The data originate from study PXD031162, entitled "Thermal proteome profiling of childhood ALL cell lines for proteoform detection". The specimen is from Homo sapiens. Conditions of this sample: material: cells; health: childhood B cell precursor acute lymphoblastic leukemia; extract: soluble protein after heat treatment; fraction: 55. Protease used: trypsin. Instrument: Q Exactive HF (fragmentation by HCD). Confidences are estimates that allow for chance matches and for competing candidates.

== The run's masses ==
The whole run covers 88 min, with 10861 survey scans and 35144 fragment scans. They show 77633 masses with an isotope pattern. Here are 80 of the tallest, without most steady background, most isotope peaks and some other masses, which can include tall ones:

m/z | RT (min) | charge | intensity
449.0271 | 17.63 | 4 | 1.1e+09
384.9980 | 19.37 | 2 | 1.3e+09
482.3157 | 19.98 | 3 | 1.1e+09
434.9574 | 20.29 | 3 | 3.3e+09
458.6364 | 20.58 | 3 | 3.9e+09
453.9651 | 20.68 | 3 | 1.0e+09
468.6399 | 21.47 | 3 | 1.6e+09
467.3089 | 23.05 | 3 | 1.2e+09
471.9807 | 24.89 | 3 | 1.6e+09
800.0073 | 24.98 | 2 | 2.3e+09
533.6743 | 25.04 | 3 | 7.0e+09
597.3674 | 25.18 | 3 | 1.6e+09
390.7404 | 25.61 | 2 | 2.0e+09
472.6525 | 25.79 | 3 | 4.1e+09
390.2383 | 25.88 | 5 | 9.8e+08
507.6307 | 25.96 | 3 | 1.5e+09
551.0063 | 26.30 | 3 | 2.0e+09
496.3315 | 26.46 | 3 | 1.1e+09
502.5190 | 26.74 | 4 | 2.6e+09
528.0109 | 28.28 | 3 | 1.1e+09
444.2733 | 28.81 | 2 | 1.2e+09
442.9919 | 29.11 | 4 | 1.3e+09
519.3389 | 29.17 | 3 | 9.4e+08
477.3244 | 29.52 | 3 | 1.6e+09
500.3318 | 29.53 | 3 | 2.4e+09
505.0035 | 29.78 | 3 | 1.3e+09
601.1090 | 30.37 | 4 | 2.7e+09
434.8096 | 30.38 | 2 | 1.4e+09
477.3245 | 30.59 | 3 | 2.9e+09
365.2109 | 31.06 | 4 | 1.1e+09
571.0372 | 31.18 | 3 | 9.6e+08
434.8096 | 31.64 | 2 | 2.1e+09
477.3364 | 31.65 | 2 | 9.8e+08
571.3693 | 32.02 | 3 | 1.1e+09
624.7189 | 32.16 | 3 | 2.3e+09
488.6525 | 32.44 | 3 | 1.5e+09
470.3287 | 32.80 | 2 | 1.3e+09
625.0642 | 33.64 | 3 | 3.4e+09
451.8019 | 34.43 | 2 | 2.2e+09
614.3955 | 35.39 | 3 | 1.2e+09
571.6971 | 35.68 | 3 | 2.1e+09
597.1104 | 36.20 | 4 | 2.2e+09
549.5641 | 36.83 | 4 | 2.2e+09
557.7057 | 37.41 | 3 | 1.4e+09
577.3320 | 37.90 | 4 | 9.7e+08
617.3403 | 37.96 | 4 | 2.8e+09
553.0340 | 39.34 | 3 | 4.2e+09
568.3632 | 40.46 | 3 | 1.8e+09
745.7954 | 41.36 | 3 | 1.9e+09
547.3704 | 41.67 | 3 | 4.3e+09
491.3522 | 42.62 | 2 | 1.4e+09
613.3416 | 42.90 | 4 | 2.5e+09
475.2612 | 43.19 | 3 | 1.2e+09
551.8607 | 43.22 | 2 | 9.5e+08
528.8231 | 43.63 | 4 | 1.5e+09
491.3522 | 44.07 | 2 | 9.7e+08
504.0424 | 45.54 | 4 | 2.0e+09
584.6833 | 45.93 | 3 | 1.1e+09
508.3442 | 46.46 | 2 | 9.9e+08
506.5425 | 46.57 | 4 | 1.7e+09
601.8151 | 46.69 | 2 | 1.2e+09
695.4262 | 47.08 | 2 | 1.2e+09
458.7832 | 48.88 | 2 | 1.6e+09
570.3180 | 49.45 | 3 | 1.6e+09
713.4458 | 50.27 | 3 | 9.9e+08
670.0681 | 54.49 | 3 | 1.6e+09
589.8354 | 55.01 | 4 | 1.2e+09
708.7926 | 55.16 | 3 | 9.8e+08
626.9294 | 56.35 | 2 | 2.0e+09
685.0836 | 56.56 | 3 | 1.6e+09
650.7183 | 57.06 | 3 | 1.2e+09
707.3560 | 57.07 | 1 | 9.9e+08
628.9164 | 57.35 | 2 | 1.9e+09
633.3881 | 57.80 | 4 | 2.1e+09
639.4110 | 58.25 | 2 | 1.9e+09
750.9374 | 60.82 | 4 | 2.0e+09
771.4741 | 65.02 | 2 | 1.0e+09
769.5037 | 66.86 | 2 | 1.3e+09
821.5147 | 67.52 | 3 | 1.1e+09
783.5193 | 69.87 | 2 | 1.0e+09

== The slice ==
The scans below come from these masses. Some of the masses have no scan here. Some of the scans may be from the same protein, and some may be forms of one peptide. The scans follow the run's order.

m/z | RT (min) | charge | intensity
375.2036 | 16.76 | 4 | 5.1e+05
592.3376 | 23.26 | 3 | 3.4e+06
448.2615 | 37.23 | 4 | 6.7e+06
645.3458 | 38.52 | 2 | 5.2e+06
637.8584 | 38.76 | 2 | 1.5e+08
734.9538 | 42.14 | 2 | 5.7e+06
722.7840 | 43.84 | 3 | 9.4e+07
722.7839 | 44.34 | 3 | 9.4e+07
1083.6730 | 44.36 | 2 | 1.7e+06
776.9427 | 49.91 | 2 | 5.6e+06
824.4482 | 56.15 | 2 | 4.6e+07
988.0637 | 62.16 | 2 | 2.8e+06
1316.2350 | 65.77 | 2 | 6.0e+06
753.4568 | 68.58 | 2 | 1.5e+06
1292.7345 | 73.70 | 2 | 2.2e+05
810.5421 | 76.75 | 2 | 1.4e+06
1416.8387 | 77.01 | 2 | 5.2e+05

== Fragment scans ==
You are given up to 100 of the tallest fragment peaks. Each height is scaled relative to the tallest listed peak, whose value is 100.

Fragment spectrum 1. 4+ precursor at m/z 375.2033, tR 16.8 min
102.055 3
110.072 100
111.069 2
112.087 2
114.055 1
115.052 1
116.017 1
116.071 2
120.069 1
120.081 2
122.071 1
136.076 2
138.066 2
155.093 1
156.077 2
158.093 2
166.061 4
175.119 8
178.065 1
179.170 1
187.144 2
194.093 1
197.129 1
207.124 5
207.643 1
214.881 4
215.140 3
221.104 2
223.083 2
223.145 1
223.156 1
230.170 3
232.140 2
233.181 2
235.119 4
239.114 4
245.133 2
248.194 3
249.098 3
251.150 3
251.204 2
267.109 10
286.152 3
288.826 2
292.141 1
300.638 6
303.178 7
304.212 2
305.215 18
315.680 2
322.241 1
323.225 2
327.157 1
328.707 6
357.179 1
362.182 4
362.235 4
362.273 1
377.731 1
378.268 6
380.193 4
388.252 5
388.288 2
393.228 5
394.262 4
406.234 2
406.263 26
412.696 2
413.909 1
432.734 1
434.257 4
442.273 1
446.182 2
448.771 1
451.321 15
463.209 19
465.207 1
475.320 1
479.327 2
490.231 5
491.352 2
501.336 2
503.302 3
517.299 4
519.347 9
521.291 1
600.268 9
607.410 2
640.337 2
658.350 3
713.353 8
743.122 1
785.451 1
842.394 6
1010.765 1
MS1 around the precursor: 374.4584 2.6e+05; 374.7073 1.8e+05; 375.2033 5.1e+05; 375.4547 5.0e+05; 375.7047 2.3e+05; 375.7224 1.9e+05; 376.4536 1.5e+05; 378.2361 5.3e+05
Likeliest peptide: (tmtpro)-TIHEIHC(cam)QR [very high, 99%]
Source protein: TRAF-type zinc finger domain-containing protein 1 (TRAFD1, O14545)
Matched peaks:
110.072: immonium H
406.263: b1
463.209: y3
305.215: cleaved tag
267.109: internal-HE
600.268: y4
519.347: b2
175.119: y1
713.353: y5
303.178: y2
328.707: b3^2+
300.638: y4^2+
842.394: y6
378.268: a1
490.231: y7^2+
393.228: b4^2+
239.114: internal-HE-28
380.193: internal-IHE
362.182: internal-IHE-18
249.098: internal-HE-18
102.055: immonium E
286.152: y2-17
251.150: internal-IH
446.182: y3-17
412.696: y6-18^2+
491.352: a2
112.087: immonium R-17
158.093: y1-17
501.336: b2-18
357.179: y5^2+
223.156: internal-IH-28
327.157: y7^3+
785.451: b4

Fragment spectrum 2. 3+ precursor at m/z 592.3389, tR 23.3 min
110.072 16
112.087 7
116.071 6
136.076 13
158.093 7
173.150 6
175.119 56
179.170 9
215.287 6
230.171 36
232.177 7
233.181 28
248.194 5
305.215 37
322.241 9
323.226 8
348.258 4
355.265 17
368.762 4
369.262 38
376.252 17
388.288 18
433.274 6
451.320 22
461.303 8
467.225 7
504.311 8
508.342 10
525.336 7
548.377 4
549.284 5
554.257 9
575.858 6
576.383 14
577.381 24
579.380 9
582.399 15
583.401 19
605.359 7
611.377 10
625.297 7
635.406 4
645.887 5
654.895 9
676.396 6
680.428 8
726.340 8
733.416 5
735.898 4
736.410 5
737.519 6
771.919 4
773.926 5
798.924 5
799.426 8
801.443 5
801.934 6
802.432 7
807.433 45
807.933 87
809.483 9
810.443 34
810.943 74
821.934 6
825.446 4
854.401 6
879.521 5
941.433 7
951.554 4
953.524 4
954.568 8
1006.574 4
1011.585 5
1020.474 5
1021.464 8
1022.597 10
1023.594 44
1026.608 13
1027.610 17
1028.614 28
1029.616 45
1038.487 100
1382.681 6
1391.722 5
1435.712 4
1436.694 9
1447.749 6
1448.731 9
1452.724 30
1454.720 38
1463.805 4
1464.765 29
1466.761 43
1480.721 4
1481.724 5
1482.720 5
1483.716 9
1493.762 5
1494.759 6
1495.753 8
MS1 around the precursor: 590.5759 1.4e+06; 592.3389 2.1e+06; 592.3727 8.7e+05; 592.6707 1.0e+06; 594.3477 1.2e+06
Likeliest peptide: (tmtpro)-K(tmtpro)PSQTASYER [very high, 99%]
Source protein: RelA-associated inhibitor (PPP1R13L, Q8WUF5)
Matched peaks:
1038.487: y9
175.119: y1
369.262: b1^2+
305.215: cleaved tag
136.076: immonium Y
611.377: b6^2+
554.257: y4
654.895: b7^2+
461.303: b3^2+
726.340: y6
1021.464: y9-17
525.336: b4^2+
941.433: y8
158.093: y1-17
467.225: y3
625.297: y5
112.087: immonium R-17
854.401: y7
737.519: b1
575.858: b5^2+
645.887: b7-18^2+
1020.474: y9-18

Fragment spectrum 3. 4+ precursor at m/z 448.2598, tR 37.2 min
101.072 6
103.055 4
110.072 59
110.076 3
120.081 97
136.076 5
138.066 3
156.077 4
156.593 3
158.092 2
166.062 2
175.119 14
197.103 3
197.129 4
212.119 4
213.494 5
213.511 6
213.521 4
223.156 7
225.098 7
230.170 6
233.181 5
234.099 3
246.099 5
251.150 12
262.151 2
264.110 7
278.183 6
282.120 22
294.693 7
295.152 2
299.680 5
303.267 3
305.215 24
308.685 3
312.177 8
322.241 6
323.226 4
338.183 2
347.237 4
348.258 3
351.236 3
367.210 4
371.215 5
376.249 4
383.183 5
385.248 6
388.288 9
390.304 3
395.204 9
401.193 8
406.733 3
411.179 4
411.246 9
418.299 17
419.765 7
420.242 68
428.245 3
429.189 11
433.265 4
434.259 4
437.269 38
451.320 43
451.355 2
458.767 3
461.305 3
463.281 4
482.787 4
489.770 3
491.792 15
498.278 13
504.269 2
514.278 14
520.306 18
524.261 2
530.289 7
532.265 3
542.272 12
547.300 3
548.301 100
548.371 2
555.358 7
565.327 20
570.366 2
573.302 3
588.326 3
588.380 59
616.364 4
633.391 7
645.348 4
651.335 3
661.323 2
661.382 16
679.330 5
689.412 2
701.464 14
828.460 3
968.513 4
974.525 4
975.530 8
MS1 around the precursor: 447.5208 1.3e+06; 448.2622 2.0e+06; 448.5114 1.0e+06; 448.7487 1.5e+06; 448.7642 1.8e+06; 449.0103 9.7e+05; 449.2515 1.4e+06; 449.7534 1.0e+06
Likeliest peptide: (tmtpro)-DQIFGSHLHK(tmtpro) [very high, 99%]
Source protein: Rho GTPase-activating protein 15 (ARHGAP15, Q53QZ3)
Matched peaks:
548.301: b2
120.081: immonium F
420.242: b1
110.072: immonium H
588.380: y2
451.320: y1
305.215: cleaved tag
282.120: internal-GSH
565.327: y7^2+
520.306: a2
661.382: b3
491.792: y6^2+
701.464: y3
251.150: internal-HL
429.189: internal-FGSH
395.204: internal-GSHL
264.110: internal-GSH-18
633.391: a3
419.765: y4^2+
294.693: y2^2+
223.156: internal-HL-28
530.289: b2-18
225.098: internal-SH
101.072: immonium Q
463.281: y5^2+
482.787: y6-18^2+
351.236: y3^2+
197.103: internal-SH-28
338.183: internal-SHL
570.366: y2-18

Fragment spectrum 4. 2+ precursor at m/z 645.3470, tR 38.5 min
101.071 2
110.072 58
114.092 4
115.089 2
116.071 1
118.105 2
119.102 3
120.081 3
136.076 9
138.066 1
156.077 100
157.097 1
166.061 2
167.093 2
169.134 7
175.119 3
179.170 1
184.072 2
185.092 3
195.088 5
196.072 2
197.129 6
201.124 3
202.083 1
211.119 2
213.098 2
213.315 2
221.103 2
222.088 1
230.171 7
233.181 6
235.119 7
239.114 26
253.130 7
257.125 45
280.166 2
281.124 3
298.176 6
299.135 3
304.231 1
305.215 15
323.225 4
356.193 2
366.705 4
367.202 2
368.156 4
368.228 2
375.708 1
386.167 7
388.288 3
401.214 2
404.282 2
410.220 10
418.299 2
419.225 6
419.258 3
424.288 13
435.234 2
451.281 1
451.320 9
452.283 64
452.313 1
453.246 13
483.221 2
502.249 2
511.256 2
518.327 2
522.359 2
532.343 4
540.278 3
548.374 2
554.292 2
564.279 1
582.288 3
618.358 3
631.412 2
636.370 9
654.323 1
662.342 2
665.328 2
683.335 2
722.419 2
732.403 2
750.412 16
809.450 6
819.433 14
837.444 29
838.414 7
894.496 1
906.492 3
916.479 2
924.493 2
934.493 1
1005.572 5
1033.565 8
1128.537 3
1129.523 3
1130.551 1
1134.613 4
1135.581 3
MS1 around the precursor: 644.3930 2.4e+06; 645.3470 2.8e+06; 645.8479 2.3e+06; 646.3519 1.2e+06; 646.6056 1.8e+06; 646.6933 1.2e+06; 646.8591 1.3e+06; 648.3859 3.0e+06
Likeliest peptide: (tmtpro)-FPSNSPVTH [very high, 99%]
Source protein: Lipopolysaccharide-responsive and beige-like anchor protein (LRBA, P50851) (or a close relative)
Matched peaks:
156.077: y1
452.283: b1
110.072: immonium H
257.125: y2
837.444: b5
239.114: y2-18
750.412: b4
305.215: cleaved tag
819.433: b5-18
424.288: a1
453.246: y4
636.370: b3
1033.565: b7
169.134: internal-PV-28
838.414: y8
386.167: internal-PSNS
809.450: a5
197.129: internal-PV
298.176: internal-PVT
1005.572: a7
1134.613: b8
618.358: b3-18
299.135: internal-PSN
540.278: y5
582.288: internal-PSNSPV
185.092: internal-PS
201.124: internal-VT
120.081: immonium F
281.124: internal-PSN-18
280.166: internal-PVT-18
435.234: y4-18
483.221: internal-PSNSP
722.419: a4
732.403: b4-18
184.072: internal-SN-18
916.479: b6-18
356.193: y3
138.066: y1-18
202.083: internal-SN
654.323: y6
157.097: internal-PS-28
934.493: b6

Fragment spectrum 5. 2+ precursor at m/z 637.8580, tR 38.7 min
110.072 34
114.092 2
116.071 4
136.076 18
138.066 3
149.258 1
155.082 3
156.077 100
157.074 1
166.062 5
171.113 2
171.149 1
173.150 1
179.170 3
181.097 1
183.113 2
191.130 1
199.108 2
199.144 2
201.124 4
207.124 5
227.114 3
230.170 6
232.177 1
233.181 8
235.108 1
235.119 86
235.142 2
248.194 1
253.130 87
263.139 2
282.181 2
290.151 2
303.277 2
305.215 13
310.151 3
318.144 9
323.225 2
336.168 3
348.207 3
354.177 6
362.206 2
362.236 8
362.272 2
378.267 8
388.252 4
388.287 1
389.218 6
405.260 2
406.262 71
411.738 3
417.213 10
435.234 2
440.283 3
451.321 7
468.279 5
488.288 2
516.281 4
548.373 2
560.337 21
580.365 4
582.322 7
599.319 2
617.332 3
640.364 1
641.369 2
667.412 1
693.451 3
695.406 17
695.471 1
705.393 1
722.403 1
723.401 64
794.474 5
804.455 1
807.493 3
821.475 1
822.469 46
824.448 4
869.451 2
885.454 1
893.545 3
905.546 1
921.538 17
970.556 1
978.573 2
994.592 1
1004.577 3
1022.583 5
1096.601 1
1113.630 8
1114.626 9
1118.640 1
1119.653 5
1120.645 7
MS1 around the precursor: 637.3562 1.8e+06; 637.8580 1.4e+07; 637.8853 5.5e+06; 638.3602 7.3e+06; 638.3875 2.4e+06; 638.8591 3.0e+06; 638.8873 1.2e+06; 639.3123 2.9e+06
Likeliest peptide: (tmtpro)-TPGYVVTPH [very high, 99%]
Source protein: Glutamine--tRNA ligase (QARS1, P47897)
Matched peaks:
156.077: y1
253.130: y2
235.119: y2-18
406.262: b1
723.401: b4
822.469: b5
110.072: immonium H
560.337: b3
136.076: immonium Y
695.406: a4
921.538: b6
305.215: cleaved tag
417.213: internal-PGYV
318.144: internal-PGY
378.267: a1
354.177: y3
794.474: a5
1022.583: b7
516.281: internal-PGYVV
201.124: internal-VT
155.082: internal-PG
617.332: internal-PGYVVT
336.168: y3-18
138.066: y1-18
893.545: a6
1004.577: b7-18
362.206: internal-YVV
171.113: internal-TP-28
869.451: y8
199.144: internal-VV
199.108: internal-TP
263.139: internal-YV
435.234: y8^2+
183.113: internal-VT-18
235.142: internal-YV-28
181.097: internal-TP-18
994.592: a7
804.455: b5-18
705.393: b4-18
171.149: internal-VV-28

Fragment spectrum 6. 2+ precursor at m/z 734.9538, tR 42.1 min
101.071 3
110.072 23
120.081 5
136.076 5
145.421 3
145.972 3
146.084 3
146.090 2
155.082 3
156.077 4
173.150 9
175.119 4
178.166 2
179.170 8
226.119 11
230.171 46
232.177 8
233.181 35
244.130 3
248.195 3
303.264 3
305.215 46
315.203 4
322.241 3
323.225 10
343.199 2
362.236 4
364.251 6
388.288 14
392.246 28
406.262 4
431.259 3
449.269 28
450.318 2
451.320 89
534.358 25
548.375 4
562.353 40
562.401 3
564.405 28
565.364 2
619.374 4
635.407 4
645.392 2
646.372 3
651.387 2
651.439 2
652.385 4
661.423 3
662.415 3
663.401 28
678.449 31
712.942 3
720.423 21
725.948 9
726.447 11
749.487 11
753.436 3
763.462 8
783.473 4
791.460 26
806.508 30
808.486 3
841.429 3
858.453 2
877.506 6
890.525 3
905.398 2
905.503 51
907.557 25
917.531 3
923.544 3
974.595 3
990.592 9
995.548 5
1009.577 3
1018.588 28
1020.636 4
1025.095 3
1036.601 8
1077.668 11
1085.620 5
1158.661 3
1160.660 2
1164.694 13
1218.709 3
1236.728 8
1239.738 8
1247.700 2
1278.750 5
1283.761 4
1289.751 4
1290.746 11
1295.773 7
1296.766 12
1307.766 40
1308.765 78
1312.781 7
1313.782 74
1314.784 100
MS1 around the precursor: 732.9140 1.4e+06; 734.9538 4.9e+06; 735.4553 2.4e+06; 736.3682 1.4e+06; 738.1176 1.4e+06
Likeliest peptide: (tmtpro)-SGLTGANIK(tmtpro) [low, 50%]; else (tmtpro)-SGLTGANLK(tmtpro) [low, 50%]
The sequence fits with Ile and with Leu.
Source protein: Eukaryotic peptide chain release factor GTP-binding subunit ERF3B (GSPT2, Q8IYD1) (or a close relative)
Matched peaks, taking the likeliest candidate:
451.320: y1
905.503: b7
305.215: cleaved tag
562.353: b3
678.449: y3
806.508: y5
564.405: y2
663.401: b4
392.246: b1
1018.588: b8
449.269: b2
791.460: b6
534.358: a3
907.557: y6
720.423: b5
1077.668: y8
749.487: y4
726.447: precursor-17^2+
725.948: precursor-18^2+
990.592: a8
763.462: a6
877.506: a7
364.251: a1
1020.636: y7
635.407: a4
890.525: y6-17
431.259: b2-18
661.423: y3-17
645.392: b4-18
343.199: internal-LTGA

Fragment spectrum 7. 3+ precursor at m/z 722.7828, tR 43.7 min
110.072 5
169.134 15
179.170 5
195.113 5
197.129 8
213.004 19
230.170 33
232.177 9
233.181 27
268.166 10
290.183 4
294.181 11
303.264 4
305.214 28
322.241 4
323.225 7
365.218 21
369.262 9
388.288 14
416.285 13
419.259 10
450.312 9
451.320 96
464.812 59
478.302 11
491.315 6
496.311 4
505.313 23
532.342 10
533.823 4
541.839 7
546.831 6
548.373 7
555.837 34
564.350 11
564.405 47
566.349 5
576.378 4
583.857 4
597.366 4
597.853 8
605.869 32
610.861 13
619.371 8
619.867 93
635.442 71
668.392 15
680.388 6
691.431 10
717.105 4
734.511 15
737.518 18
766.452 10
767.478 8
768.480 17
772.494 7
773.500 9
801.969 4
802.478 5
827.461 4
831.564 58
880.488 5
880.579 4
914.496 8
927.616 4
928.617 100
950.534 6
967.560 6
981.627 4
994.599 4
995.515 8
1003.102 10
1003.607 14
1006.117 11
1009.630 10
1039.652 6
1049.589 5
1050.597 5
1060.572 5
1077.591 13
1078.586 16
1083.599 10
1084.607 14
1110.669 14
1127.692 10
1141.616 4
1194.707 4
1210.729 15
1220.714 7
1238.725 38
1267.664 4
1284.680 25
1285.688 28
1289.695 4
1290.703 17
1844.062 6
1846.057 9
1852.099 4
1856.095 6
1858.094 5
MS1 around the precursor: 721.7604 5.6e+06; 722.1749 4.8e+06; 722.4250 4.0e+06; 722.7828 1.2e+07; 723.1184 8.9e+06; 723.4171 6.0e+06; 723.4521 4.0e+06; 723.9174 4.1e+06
Likeliest peptide: (tmtpro)-K(tmtpro)E(me)ETQPPVALK(tmtpro) [moderate, 75%]; else (tmtpro)-K(tmtpro)EE(me)TQPPVALK(tmtpro) [very low, 10%]
The doubt is over which residue is modified.
Source protein: SERPINE1 mRNA-binding protein 1 (SERBP1, Q8NC51)
Matched peaks, taking the likeliest candidate:
928.617: y6
451.320: y1
619.867: b5^2+
635.442: y3
464.812: y6^2+
831.564: y5
564.405: y2
1238.725: b5
555.837: b4^2+
305.214: cleaved tag
505.313: b3^2+
365.218: internal-PPVA
737.518: b1
169.134: internal-PV-28
1210.729: a5
734.511: y4
668.392: b6^2+
1110.669: b4
610.861: b5-18^2+
416.285: y5^2+
294.181: internal-PPV
478.302: internal-PPVAL
766.452: b8^2+
268.166: internal-PVA
369.262: b1^2+
197.129: internal-PV
1220.714: b5-18
546.831: b4-18^2+
1039.652: y7-17
195.113: internal-PP
717.105: precursor-17^3+
801.969: b9^2+
496.311: b3-18^2+
880.579: b2
981.627: a3

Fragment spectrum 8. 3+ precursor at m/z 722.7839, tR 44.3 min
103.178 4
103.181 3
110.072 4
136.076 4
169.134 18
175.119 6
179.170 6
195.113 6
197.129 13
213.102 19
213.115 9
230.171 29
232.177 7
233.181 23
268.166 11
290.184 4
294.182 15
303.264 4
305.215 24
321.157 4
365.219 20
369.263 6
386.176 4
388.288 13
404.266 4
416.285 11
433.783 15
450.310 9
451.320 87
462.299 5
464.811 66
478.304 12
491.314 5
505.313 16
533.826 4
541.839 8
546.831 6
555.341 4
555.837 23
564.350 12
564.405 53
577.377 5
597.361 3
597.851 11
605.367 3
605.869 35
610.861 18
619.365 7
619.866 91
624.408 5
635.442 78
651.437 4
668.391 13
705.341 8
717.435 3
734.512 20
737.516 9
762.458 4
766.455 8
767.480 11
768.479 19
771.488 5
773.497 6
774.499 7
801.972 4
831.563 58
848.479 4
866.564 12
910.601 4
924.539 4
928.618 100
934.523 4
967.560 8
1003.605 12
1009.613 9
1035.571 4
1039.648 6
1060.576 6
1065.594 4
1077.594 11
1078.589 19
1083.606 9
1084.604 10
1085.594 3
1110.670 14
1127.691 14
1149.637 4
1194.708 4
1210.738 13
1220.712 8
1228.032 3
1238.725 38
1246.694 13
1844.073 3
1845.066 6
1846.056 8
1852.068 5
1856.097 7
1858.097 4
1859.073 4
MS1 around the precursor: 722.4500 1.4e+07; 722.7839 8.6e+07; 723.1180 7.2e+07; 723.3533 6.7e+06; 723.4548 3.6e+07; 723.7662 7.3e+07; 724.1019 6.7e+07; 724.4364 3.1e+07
Likeliest peptide: (tmtpro)-K(tmtpro)EE(me)TQPPVALK(tmtpro) [high, 90%]
Source protein: SERPINE1 mRNA-binding protein 1 (SERBP1, Q8NC51)
Matched peaks:
928.618: y6
619.866: b5^2+
451.320: y1
635.442: y3
464.811: y6^2+
831.563: y5
564.405: y2
1238.725: b5
305.215: cleaved tag
555.837: b4^2+
365.219: internal-PPVA
734.512: y4
610.861: b5-18^2+
169.134: internal-PV-28
505.313: b3^2+
294.182: internal-PPV
433.783: b2^2+
1110.670: b4
197.129: internal-PV
668.391: b6^2+
1210.738: a5
866.564: b2
478.304: internal-PPVAL
416.285: y5^2+
268.166: internal-PVA
737.516: b1
1009.613: b3
1220.712: b5-18
766.455: b8^2+
1039.648: y7-17
546.831: b4-18^2+
195.113: internal-PP
369.263: b1^2+
801.972: b9^2+

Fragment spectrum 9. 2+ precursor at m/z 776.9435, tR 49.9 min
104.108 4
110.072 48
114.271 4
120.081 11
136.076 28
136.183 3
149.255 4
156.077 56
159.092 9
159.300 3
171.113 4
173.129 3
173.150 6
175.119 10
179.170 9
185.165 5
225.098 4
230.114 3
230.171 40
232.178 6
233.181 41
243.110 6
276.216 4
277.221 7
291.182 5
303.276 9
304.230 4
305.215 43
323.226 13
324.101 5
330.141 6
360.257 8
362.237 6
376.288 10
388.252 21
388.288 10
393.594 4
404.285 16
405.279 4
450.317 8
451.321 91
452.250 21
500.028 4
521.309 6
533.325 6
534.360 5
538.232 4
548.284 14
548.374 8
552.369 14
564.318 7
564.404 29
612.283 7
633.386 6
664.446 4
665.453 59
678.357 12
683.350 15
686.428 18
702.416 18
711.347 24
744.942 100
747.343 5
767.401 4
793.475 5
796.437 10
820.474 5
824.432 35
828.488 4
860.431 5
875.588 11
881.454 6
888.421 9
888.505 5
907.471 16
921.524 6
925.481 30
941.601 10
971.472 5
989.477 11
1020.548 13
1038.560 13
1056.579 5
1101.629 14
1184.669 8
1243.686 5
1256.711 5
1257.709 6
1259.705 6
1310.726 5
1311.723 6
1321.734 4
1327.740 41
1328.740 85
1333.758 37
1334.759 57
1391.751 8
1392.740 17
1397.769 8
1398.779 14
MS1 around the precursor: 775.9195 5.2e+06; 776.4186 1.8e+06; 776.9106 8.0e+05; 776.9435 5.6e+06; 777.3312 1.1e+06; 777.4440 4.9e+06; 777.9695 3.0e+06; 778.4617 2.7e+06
Likeliest peptide: (tmtpro)-M(ox)C(cam)YLTIK(tmtpro) [high, 95%]
Source protein: Coatomer subunit gamma-1 (COPG1, Q9Y678) (or a close relative)
Matched peaks:
744.942: precursor-64^2+
451.321: y1
665.453: y3
305.215: cleaved tag
824.432: b4-64
925.481: b5-64
564.404: y2
136.076: immonium Y
711.347: b3-64
452.250: b1
548.284: b2-64
1101.629: y6
1038.560: b6-64
989.477: b5
941.601: y5
888.421: b4
612.283: b2
747.343: a3
860.431: a4
971.472: b5-18

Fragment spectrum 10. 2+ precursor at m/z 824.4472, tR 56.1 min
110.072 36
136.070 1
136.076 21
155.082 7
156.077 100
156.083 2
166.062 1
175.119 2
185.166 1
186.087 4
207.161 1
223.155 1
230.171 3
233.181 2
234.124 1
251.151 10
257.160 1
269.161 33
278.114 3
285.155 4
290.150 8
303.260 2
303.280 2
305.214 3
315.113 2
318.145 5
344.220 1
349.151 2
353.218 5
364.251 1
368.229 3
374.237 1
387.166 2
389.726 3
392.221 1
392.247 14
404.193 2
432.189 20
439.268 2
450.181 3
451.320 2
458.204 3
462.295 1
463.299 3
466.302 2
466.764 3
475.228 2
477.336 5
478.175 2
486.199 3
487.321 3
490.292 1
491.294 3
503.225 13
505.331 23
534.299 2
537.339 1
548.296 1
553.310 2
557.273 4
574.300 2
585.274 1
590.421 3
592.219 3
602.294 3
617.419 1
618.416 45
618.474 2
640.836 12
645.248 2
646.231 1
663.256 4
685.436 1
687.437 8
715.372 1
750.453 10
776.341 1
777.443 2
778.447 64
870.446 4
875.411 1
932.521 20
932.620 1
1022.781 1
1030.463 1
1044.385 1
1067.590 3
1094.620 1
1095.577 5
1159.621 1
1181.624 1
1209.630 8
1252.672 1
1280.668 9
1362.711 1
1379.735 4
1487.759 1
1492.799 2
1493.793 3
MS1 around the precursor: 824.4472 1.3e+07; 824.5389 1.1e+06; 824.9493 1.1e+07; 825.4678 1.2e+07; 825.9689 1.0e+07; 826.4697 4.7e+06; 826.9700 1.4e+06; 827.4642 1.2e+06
Likeliest peptide: (tmtpro)-SIIC(cam)PGYNAVLH [very high, 99%]
Source protein: Eukaryotic peptide chain release factor GTP-binding subunit ERF3B (GSPT2, Q8IYD1) (or a close relative)
Matched peaks:
156.077: y1
778.447: b4
618.416: b3
110.072: immonium H
269.161: y2
505.331: b2
136.076: immonium Y
932.521: b6
432.189: internal-PGYN
392.247: b1
503.225: internal-PGYNA
251.151: y2-18
750.453: a4
1280.668: b9
1209.630: b8
155.082: internal-PG
477.336: a2
1095.577: b7
318.145: internal-PGY
1379.735: b10
870.446: y8
285.155: internal-NAV
186.087: internal-NA
602.294: internal-PGYNAV
368.229: y3
278.114: internal-YN
1067.590: a7
305.214: cleaved tag
487.321: b2-18
590.421: a3
315.113: internal-C(cam)PG
439.268: y4
478.175: internal-C(cam)PGY
349.151: internal-YNA
156.083: internal-PG isotope
553.310: y5
1252.672: a9
364.251: a1
1362.711: b10-17

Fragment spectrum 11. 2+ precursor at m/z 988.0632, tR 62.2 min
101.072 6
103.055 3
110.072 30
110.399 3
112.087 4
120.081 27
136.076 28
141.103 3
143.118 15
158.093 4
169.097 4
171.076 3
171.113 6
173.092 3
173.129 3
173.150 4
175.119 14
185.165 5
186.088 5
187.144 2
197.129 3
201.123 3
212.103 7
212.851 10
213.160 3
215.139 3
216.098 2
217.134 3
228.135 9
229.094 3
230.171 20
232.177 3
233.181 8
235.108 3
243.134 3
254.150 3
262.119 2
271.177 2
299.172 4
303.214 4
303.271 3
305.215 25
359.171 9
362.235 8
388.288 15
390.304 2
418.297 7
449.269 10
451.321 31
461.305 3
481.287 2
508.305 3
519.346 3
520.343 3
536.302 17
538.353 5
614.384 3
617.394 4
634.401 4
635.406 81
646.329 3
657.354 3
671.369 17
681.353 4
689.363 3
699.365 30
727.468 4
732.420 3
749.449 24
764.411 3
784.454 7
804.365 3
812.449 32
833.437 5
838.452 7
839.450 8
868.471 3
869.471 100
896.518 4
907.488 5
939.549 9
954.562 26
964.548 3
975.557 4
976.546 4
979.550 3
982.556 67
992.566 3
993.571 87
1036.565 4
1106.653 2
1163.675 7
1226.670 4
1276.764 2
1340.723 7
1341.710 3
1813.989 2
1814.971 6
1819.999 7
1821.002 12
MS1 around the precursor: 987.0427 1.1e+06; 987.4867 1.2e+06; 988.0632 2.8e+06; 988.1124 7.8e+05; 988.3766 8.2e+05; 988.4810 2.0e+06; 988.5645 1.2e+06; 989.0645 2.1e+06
Likeliest peptide: (tmtpro)-GSSYLGIPFNPSK(tmtpro) [very high, 99%]
Source protein: Geranylgeranyl transferase type-1 subunit beta (PGGT1B, P53609)
Matched peaks:
869.471: b6
993.571: y6
635.406: y3
982.556: b7
812.449: b5
451.321: y1
699.365: b4
136.076: immonium Y
120.081: immonium F
954.562: a7
305.215: cleaved tag
749.449: y4
671.369: a4
536.302: b3
143.118: internal-LG-28
449.269: b2
359.171: internal-PFN
362.235: b1
784.454: a5
1340.723: b10
1163.675: y8
212.103: internal-NP
171.113: internal-LG
538.353: y2
896.518: y5
681.353: b4-18
976.546: y6-17
617.394: y3-18
975.557: y6-18
1226.670: b9
520.343: y2-18
508.305: a3
732.420: y4-17
964.548: b7-18
979.550: precursor-17^2+
262.119: internal-FN
1106.653: y7
1276.764: y9

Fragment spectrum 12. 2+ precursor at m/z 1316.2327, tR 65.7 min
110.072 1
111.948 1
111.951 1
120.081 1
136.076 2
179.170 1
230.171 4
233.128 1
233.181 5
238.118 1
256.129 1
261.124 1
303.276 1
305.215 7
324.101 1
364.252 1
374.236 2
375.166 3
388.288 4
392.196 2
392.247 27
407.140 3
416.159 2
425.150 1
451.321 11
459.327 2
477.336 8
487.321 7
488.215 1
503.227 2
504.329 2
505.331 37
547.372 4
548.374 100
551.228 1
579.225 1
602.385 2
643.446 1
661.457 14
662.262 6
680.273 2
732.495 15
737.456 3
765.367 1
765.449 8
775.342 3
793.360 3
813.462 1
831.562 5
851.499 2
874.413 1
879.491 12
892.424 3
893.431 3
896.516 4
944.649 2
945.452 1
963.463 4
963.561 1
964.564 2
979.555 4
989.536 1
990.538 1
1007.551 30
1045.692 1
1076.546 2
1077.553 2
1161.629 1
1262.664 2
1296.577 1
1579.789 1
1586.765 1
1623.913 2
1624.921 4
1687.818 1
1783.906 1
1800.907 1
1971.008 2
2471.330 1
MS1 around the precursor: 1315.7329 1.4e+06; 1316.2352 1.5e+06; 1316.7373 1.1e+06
Likeliest peptide: (tmtpro)-SLPYNQPGTC(cam)YTLVALPK(tmtpro) via the M+1 peak [high, 90%]
Source protein: Coatomer subunit gamma-1 (COPG1, Q9Y678)
Matched peaks:
548.374: y2
505.331: b2
1007.551: b6
392.247: b1
732.495: y4
661.457: y3
879.491: b5
451.321: y1
477.336: a2
765.449: b4
305.215: cleaved tag
487.321: b2-18
831.562: y5
979.555: a6
1624.921: y12 isotope
737.456: a4
407.140: internal-TC(cam)Y-18
375.166: internal-PYN
1262.664: b9
680.273: internal-PGTC(cam)YT
503.227: internal-PYNQ
1623.913: y12
944.649: y6
416.159: internal-PGTC(cam)
851.499: a5
602.385: b3
136.076: immonium Y
233.128: internal-PY-28
364.252: a1
990.538: b6-18 isotope
579.225: internal-PGTC(cam)Y
256.129: internal-PGT
238.118: internal-PGT-18
989.536: b6-18
425.150: internal-TC(cam)Y
1045.692: y7
324.101: internal-C(cam)Y
261.124: internal-PY
643.446: y3-18
1161.629: b8

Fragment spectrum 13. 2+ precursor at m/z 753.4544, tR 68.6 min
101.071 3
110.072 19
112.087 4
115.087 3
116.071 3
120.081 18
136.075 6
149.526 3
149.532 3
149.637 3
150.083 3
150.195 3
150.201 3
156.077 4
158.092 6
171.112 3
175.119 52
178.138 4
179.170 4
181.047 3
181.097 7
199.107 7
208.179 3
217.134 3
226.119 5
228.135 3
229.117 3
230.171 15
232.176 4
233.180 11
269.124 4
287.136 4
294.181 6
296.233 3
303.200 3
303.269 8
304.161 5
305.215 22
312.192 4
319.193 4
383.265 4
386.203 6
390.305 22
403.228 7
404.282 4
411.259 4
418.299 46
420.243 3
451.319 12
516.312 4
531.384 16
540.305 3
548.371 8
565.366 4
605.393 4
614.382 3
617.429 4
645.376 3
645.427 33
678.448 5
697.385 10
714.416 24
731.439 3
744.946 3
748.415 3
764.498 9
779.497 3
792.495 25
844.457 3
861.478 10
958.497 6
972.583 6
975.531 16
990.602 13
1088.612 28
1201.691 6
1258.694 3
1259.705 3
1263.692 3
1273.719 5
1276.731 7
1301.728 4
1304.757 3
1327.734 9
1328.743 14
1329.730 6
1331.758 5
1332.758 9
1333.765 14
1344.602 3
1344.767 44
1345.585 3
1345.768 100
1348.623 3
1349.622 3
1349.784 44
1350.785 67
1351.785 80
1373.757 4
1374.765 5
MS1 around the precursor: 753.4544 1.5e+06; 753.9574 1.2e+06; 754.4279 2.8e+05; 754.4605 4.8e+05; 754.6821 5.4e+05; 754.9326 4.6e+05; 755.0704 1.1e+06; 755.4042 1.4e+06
Likeliest peptide: (tmtpro)-LLNFPTIVER [very high, 99%]
Source protein: ATPase GET3 (GET3, O43681)
Matched peaks:
175.119: y1
418.299: b1
645.427: b3
1088.612: y9
792.495: b4
714.416: y6
390.305: a1
305.215: cleaved tag
120.081: immonium F
531.384: b2
975.531: y8
990.602: b6
861.478: y7
697.385: y6-17
764.498: a4
403.228: y3
294.181: internal-PTI-18
386.203: y3-17
972.583: b6-18
958.497: y8-17
158.092: y1-17
304.161: y2
112.087: immonium R-17
312.192: internal-PTI
411.259: internal-PTIV
287.136: y2-17
516.312: y4
617.429: a3
540.305: internal-PTIVE
844.457: y7-17
744.946: precursor-17^2+

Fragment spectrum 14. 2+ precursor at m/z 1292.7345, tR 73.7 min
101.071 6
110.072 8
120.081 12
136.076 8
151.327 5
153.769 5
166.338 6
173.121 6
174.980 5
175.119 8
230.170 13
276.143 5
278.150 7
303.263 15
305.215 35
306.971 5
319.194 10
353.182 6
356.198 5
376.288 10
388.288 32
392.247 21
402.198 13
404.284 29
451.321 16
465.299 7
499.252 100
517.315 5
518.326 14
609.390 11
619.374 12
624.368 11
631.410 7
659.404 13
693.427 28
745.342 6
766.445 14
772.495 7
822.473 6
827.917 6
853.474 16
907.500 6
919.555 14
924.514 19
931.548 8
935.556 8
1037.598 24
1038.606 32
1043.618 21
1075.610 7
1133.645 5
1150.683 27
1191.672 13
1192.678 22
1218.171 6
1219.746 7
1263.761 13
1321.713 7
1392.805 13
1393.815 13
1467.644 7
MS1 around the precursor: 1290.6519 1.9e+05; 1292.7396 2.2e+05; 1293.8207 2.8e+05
Likeliest peptide: (tmtpro)-VNTFSALLLEPYK(tmtpro)PPSAQ via the M+1 peak [high, 90%]
Source protein: ATPase GET3 (GET3, O43681)
Matched peaks:
499.252: y5
305.215: cleaved tag
1038.606: b7 isotope
404.284: b1
693.427: internal-PYK(tmtpro)
1150.683: b8
1037.598: b7
1192.678: y8 isotope
924.514: b6
853.474: b5
766.445: b4
518.326: b2
1191.672: y8
1393.815: b10 isotope
1263.761: b9
402.198: y4
1392.805: b10
619.374: b3
120.081: immonium F
376.288: a1
136.076: immonium Y
931.548: y6
822.473: internal-EPYK(tmtpro)
353.182: internal-PPSA
101.071: immonium Q
1133.645: b8-17

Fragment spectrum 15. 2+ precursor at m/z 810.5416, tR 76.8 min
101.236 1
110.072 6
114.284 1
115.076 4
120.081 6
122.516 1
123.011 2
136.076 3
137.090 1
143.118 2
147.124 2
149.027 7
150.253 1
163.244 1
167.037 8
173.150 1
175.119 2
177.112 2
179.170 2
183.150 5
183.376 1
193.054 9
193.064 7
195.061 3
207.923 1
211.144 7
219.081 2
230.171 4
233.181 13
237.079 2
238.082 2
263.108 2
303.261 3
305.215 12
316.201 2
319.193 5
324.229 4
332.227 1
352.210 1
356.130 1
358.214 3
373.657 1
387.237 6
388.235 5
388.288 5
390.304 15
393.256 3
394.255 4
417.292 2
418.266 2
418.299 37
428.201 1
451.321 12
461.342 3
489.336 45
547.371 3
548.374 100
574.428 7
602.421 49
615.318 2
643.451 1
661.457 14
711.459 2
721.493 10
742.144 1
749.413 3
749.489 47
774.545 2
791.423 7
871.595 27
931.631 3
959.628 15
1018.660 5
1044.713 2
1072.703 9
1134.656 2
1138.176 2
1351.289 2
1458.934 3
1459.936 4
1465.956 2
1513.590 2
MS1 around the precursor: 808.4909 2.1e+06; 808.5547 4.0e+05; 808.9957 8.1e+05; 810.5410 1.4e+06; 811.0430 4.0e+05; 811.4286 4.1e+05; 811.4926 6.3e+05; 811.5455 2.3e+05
Likeliest peptide: (tmtpro)-LALFPLLPK(tmtpro) [very high, 99%]
Source protein: E3 SUMO-protein ligase ZBED1 (ZBED1, O96006)
Matched peaks:
548.374: y2
602.421: b3
749.489: b4
489.336: b2
418.299: b1
871.595: y5
959.628: b6
390.304: a1
661.457: y3
305.215: cleaved tag
451.321: y1
721.493: a4
1072.703: b7
211.144: internal-PL
574.428: a3
120.081: immonium F
183.150: internal-PL-28
1018.660: y6
324.229: internal-PLL
931.631: a6
461.342: a2
358.214: internal-LFP
1044.713: a7
774.545: y4
643.451: y3-18

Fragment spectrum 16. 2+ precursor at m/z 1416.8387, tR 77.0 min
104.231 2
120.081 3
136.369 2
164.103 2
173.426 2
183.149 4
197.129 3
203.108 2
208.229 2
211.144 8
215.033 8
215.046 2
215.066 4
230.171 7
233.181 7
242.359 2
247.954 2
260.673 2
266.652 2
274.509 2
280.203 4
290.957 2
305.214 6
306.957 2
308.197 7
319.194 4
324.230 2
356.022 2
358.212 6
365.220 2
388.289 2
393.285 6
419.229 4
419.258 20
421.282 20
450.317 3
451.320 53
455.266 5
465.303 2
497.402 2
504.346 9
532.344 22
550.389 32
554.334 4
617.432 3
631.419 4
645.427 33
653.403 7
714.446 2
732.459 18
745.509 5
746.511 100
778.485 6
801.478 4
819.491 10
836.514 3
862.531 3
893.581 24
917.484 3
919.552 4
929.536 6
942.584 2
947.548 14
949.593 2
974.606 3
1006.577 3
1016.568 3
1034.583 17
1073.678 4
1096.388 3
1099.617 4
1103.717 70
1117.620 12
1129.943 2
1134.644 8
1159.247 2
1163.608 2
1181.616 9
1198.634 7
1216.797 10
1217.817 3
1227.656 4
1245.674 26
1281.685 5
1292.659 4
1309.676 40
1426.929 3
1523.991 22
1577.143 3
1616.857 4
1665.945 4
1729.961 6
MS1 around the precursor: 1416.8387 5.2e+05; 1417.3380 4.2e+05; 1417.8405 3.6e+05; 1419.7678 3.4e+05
Likeliest peptide: (tmtpro)-NILSSQSM(ox)QPPIIPLFPVVK(tmtpro) [very high, 99%]
Source protein: Rap guanine nucleotide exchange factor 6 (RAPGEF6, Q8TEU7)
Matched peaks:
746.511: y4
1103.717: y7
451.320: y1
1309.676: b9
645.427: b3
550.389: y2
1245.674: b9-64
893.581: y5
532.344: b2
1523.991: y11
419.258: b1
421.282: internal-PPII
732.459: b4
1034.583: b7
947.548: b6
1117.620: b8-64
819.491: b5
1216.797: y8
1181.616: b8
504.346: a2
211.144: internal-PI
308.197: internal-PPI
653.403: internal-PLFPVV
305.214: cleaved tag
358.212: internal-PLF
1729.961: b13
929.536: b6-18
1281.685: a9
455.266: internal-PLFP
919.552: a6
1616.857: b12
554.334: internal-PLFPV
631.419: internal-PPIIPL
183.149: internal-PI-28
1292.659: b9-17
1665.945: b13-64
801.478: b5-18
617.432: a3
1426.929: y10
120.081: immonium F
1016.568: b7-18
197.129: internal-PV
714.446: b4-18
1163.608: b8-18
324.230: internal-PII

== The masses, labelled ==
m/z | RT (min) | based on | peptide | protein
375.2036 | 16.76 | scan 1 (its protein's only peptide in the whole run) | (tmtpro)-TIHEIHC(cam)QR | TRAFD1 (rests on one peptide)
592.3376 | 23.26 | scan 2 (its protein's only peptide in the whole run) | (tmtpro)-K(tmtpro)PSQTASYER | PPP1R13L (rests on one peptide)
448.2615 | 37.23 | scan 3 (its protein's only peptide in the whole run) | (tmtpro)-DQIFGSHLHK(tmtpro) | ARHGAP15 (rests on one peptide)
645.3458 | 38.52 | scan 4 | (tmtpro)-FPSNSPVTH | LRBA (or a close relative)
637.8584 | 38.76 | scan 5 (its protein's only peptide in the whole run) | (tmtpro)-TPGYVVTPH | QARS1 (rests on one peptide)
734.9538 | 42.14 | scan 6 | (tmtpro)-SGLTGANIK(tmtpro) (I or L uncertain) | GSPT2 (or a close relative)
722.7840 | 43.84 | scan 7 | (tmtpro)-K(tmtpro)E(me)ETQPPVALK(tmtpro) (site uncertain) | SERBP1
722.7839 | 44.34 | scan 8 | (tmtpro)-K(tmtpro)EE(me)TQPPVALK(tmtpro) | SERBP1
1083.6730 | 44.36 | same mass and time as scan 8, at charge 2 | (tmtpro)-K(tmtpro)EE(me)TQPPVALK(tmtpro) | SERBP1
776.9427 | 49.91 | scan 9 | (tmtpro)-M(ox)C(cam)YLTIK(tmtpro) | COPG1 (or a close relative)
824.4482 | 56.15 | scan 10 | (tmtpro)-SIIC(cam)PGYNAVLH | GSPT2 (or a close relative)
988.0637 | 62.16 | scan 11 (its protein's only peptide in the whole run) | (tmtpro)-GSSYLGIPFNPSK(tmtpro) | PGGT1B (rests on one peptide)
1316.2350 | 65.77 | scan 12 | (tmtpro)-SLPYNQPGTC(cam)YTLVALPK(tmtpro) via the M+1 peak | COPG1
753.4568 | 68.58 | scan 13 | (tmtpro)-LLNFPTIVER | GET3
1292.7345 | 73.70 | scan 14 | (tmtpro)-VNTFSALLLEPYK(tmtpro)PPSAQ via the M+1 peak | GET3
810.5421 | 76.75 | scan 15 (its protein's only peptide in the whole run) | (tmtpro)-LALFPLLPK(tmtpro) | ZBED1 (rests on one peptide)
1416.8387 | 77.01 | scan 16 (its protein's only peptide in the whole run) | (tmtpro)-NILSSQSM(ox)QPPIIPLFPVVK(tmtpro) | RAPGEF6 (rests on one peptide)

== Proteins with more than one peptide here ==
- Scans 6 and 10: 2 peptides of Eukaryotic peptide chain release factor GTP-binding subunit ERF3B (GSPT2, Q8IYD1). These scans cover residues 391-399 and 533-544 of its 628 residues. Each could also come from a close relative.
- Scans 9 and 12: 2 peptides of Coatomer subunit gamma-1 (COPG1, Q9Y678). These scans cover residues 87-93 and 697-714 of its 874 residues. 1 of the peptides could also come from a close relative.
- Scans 13 and 14: 2 peptides of ATPase GET3 (GET3, O43681). These scans cover residues 176-185 and 331-348 of its 348 residues.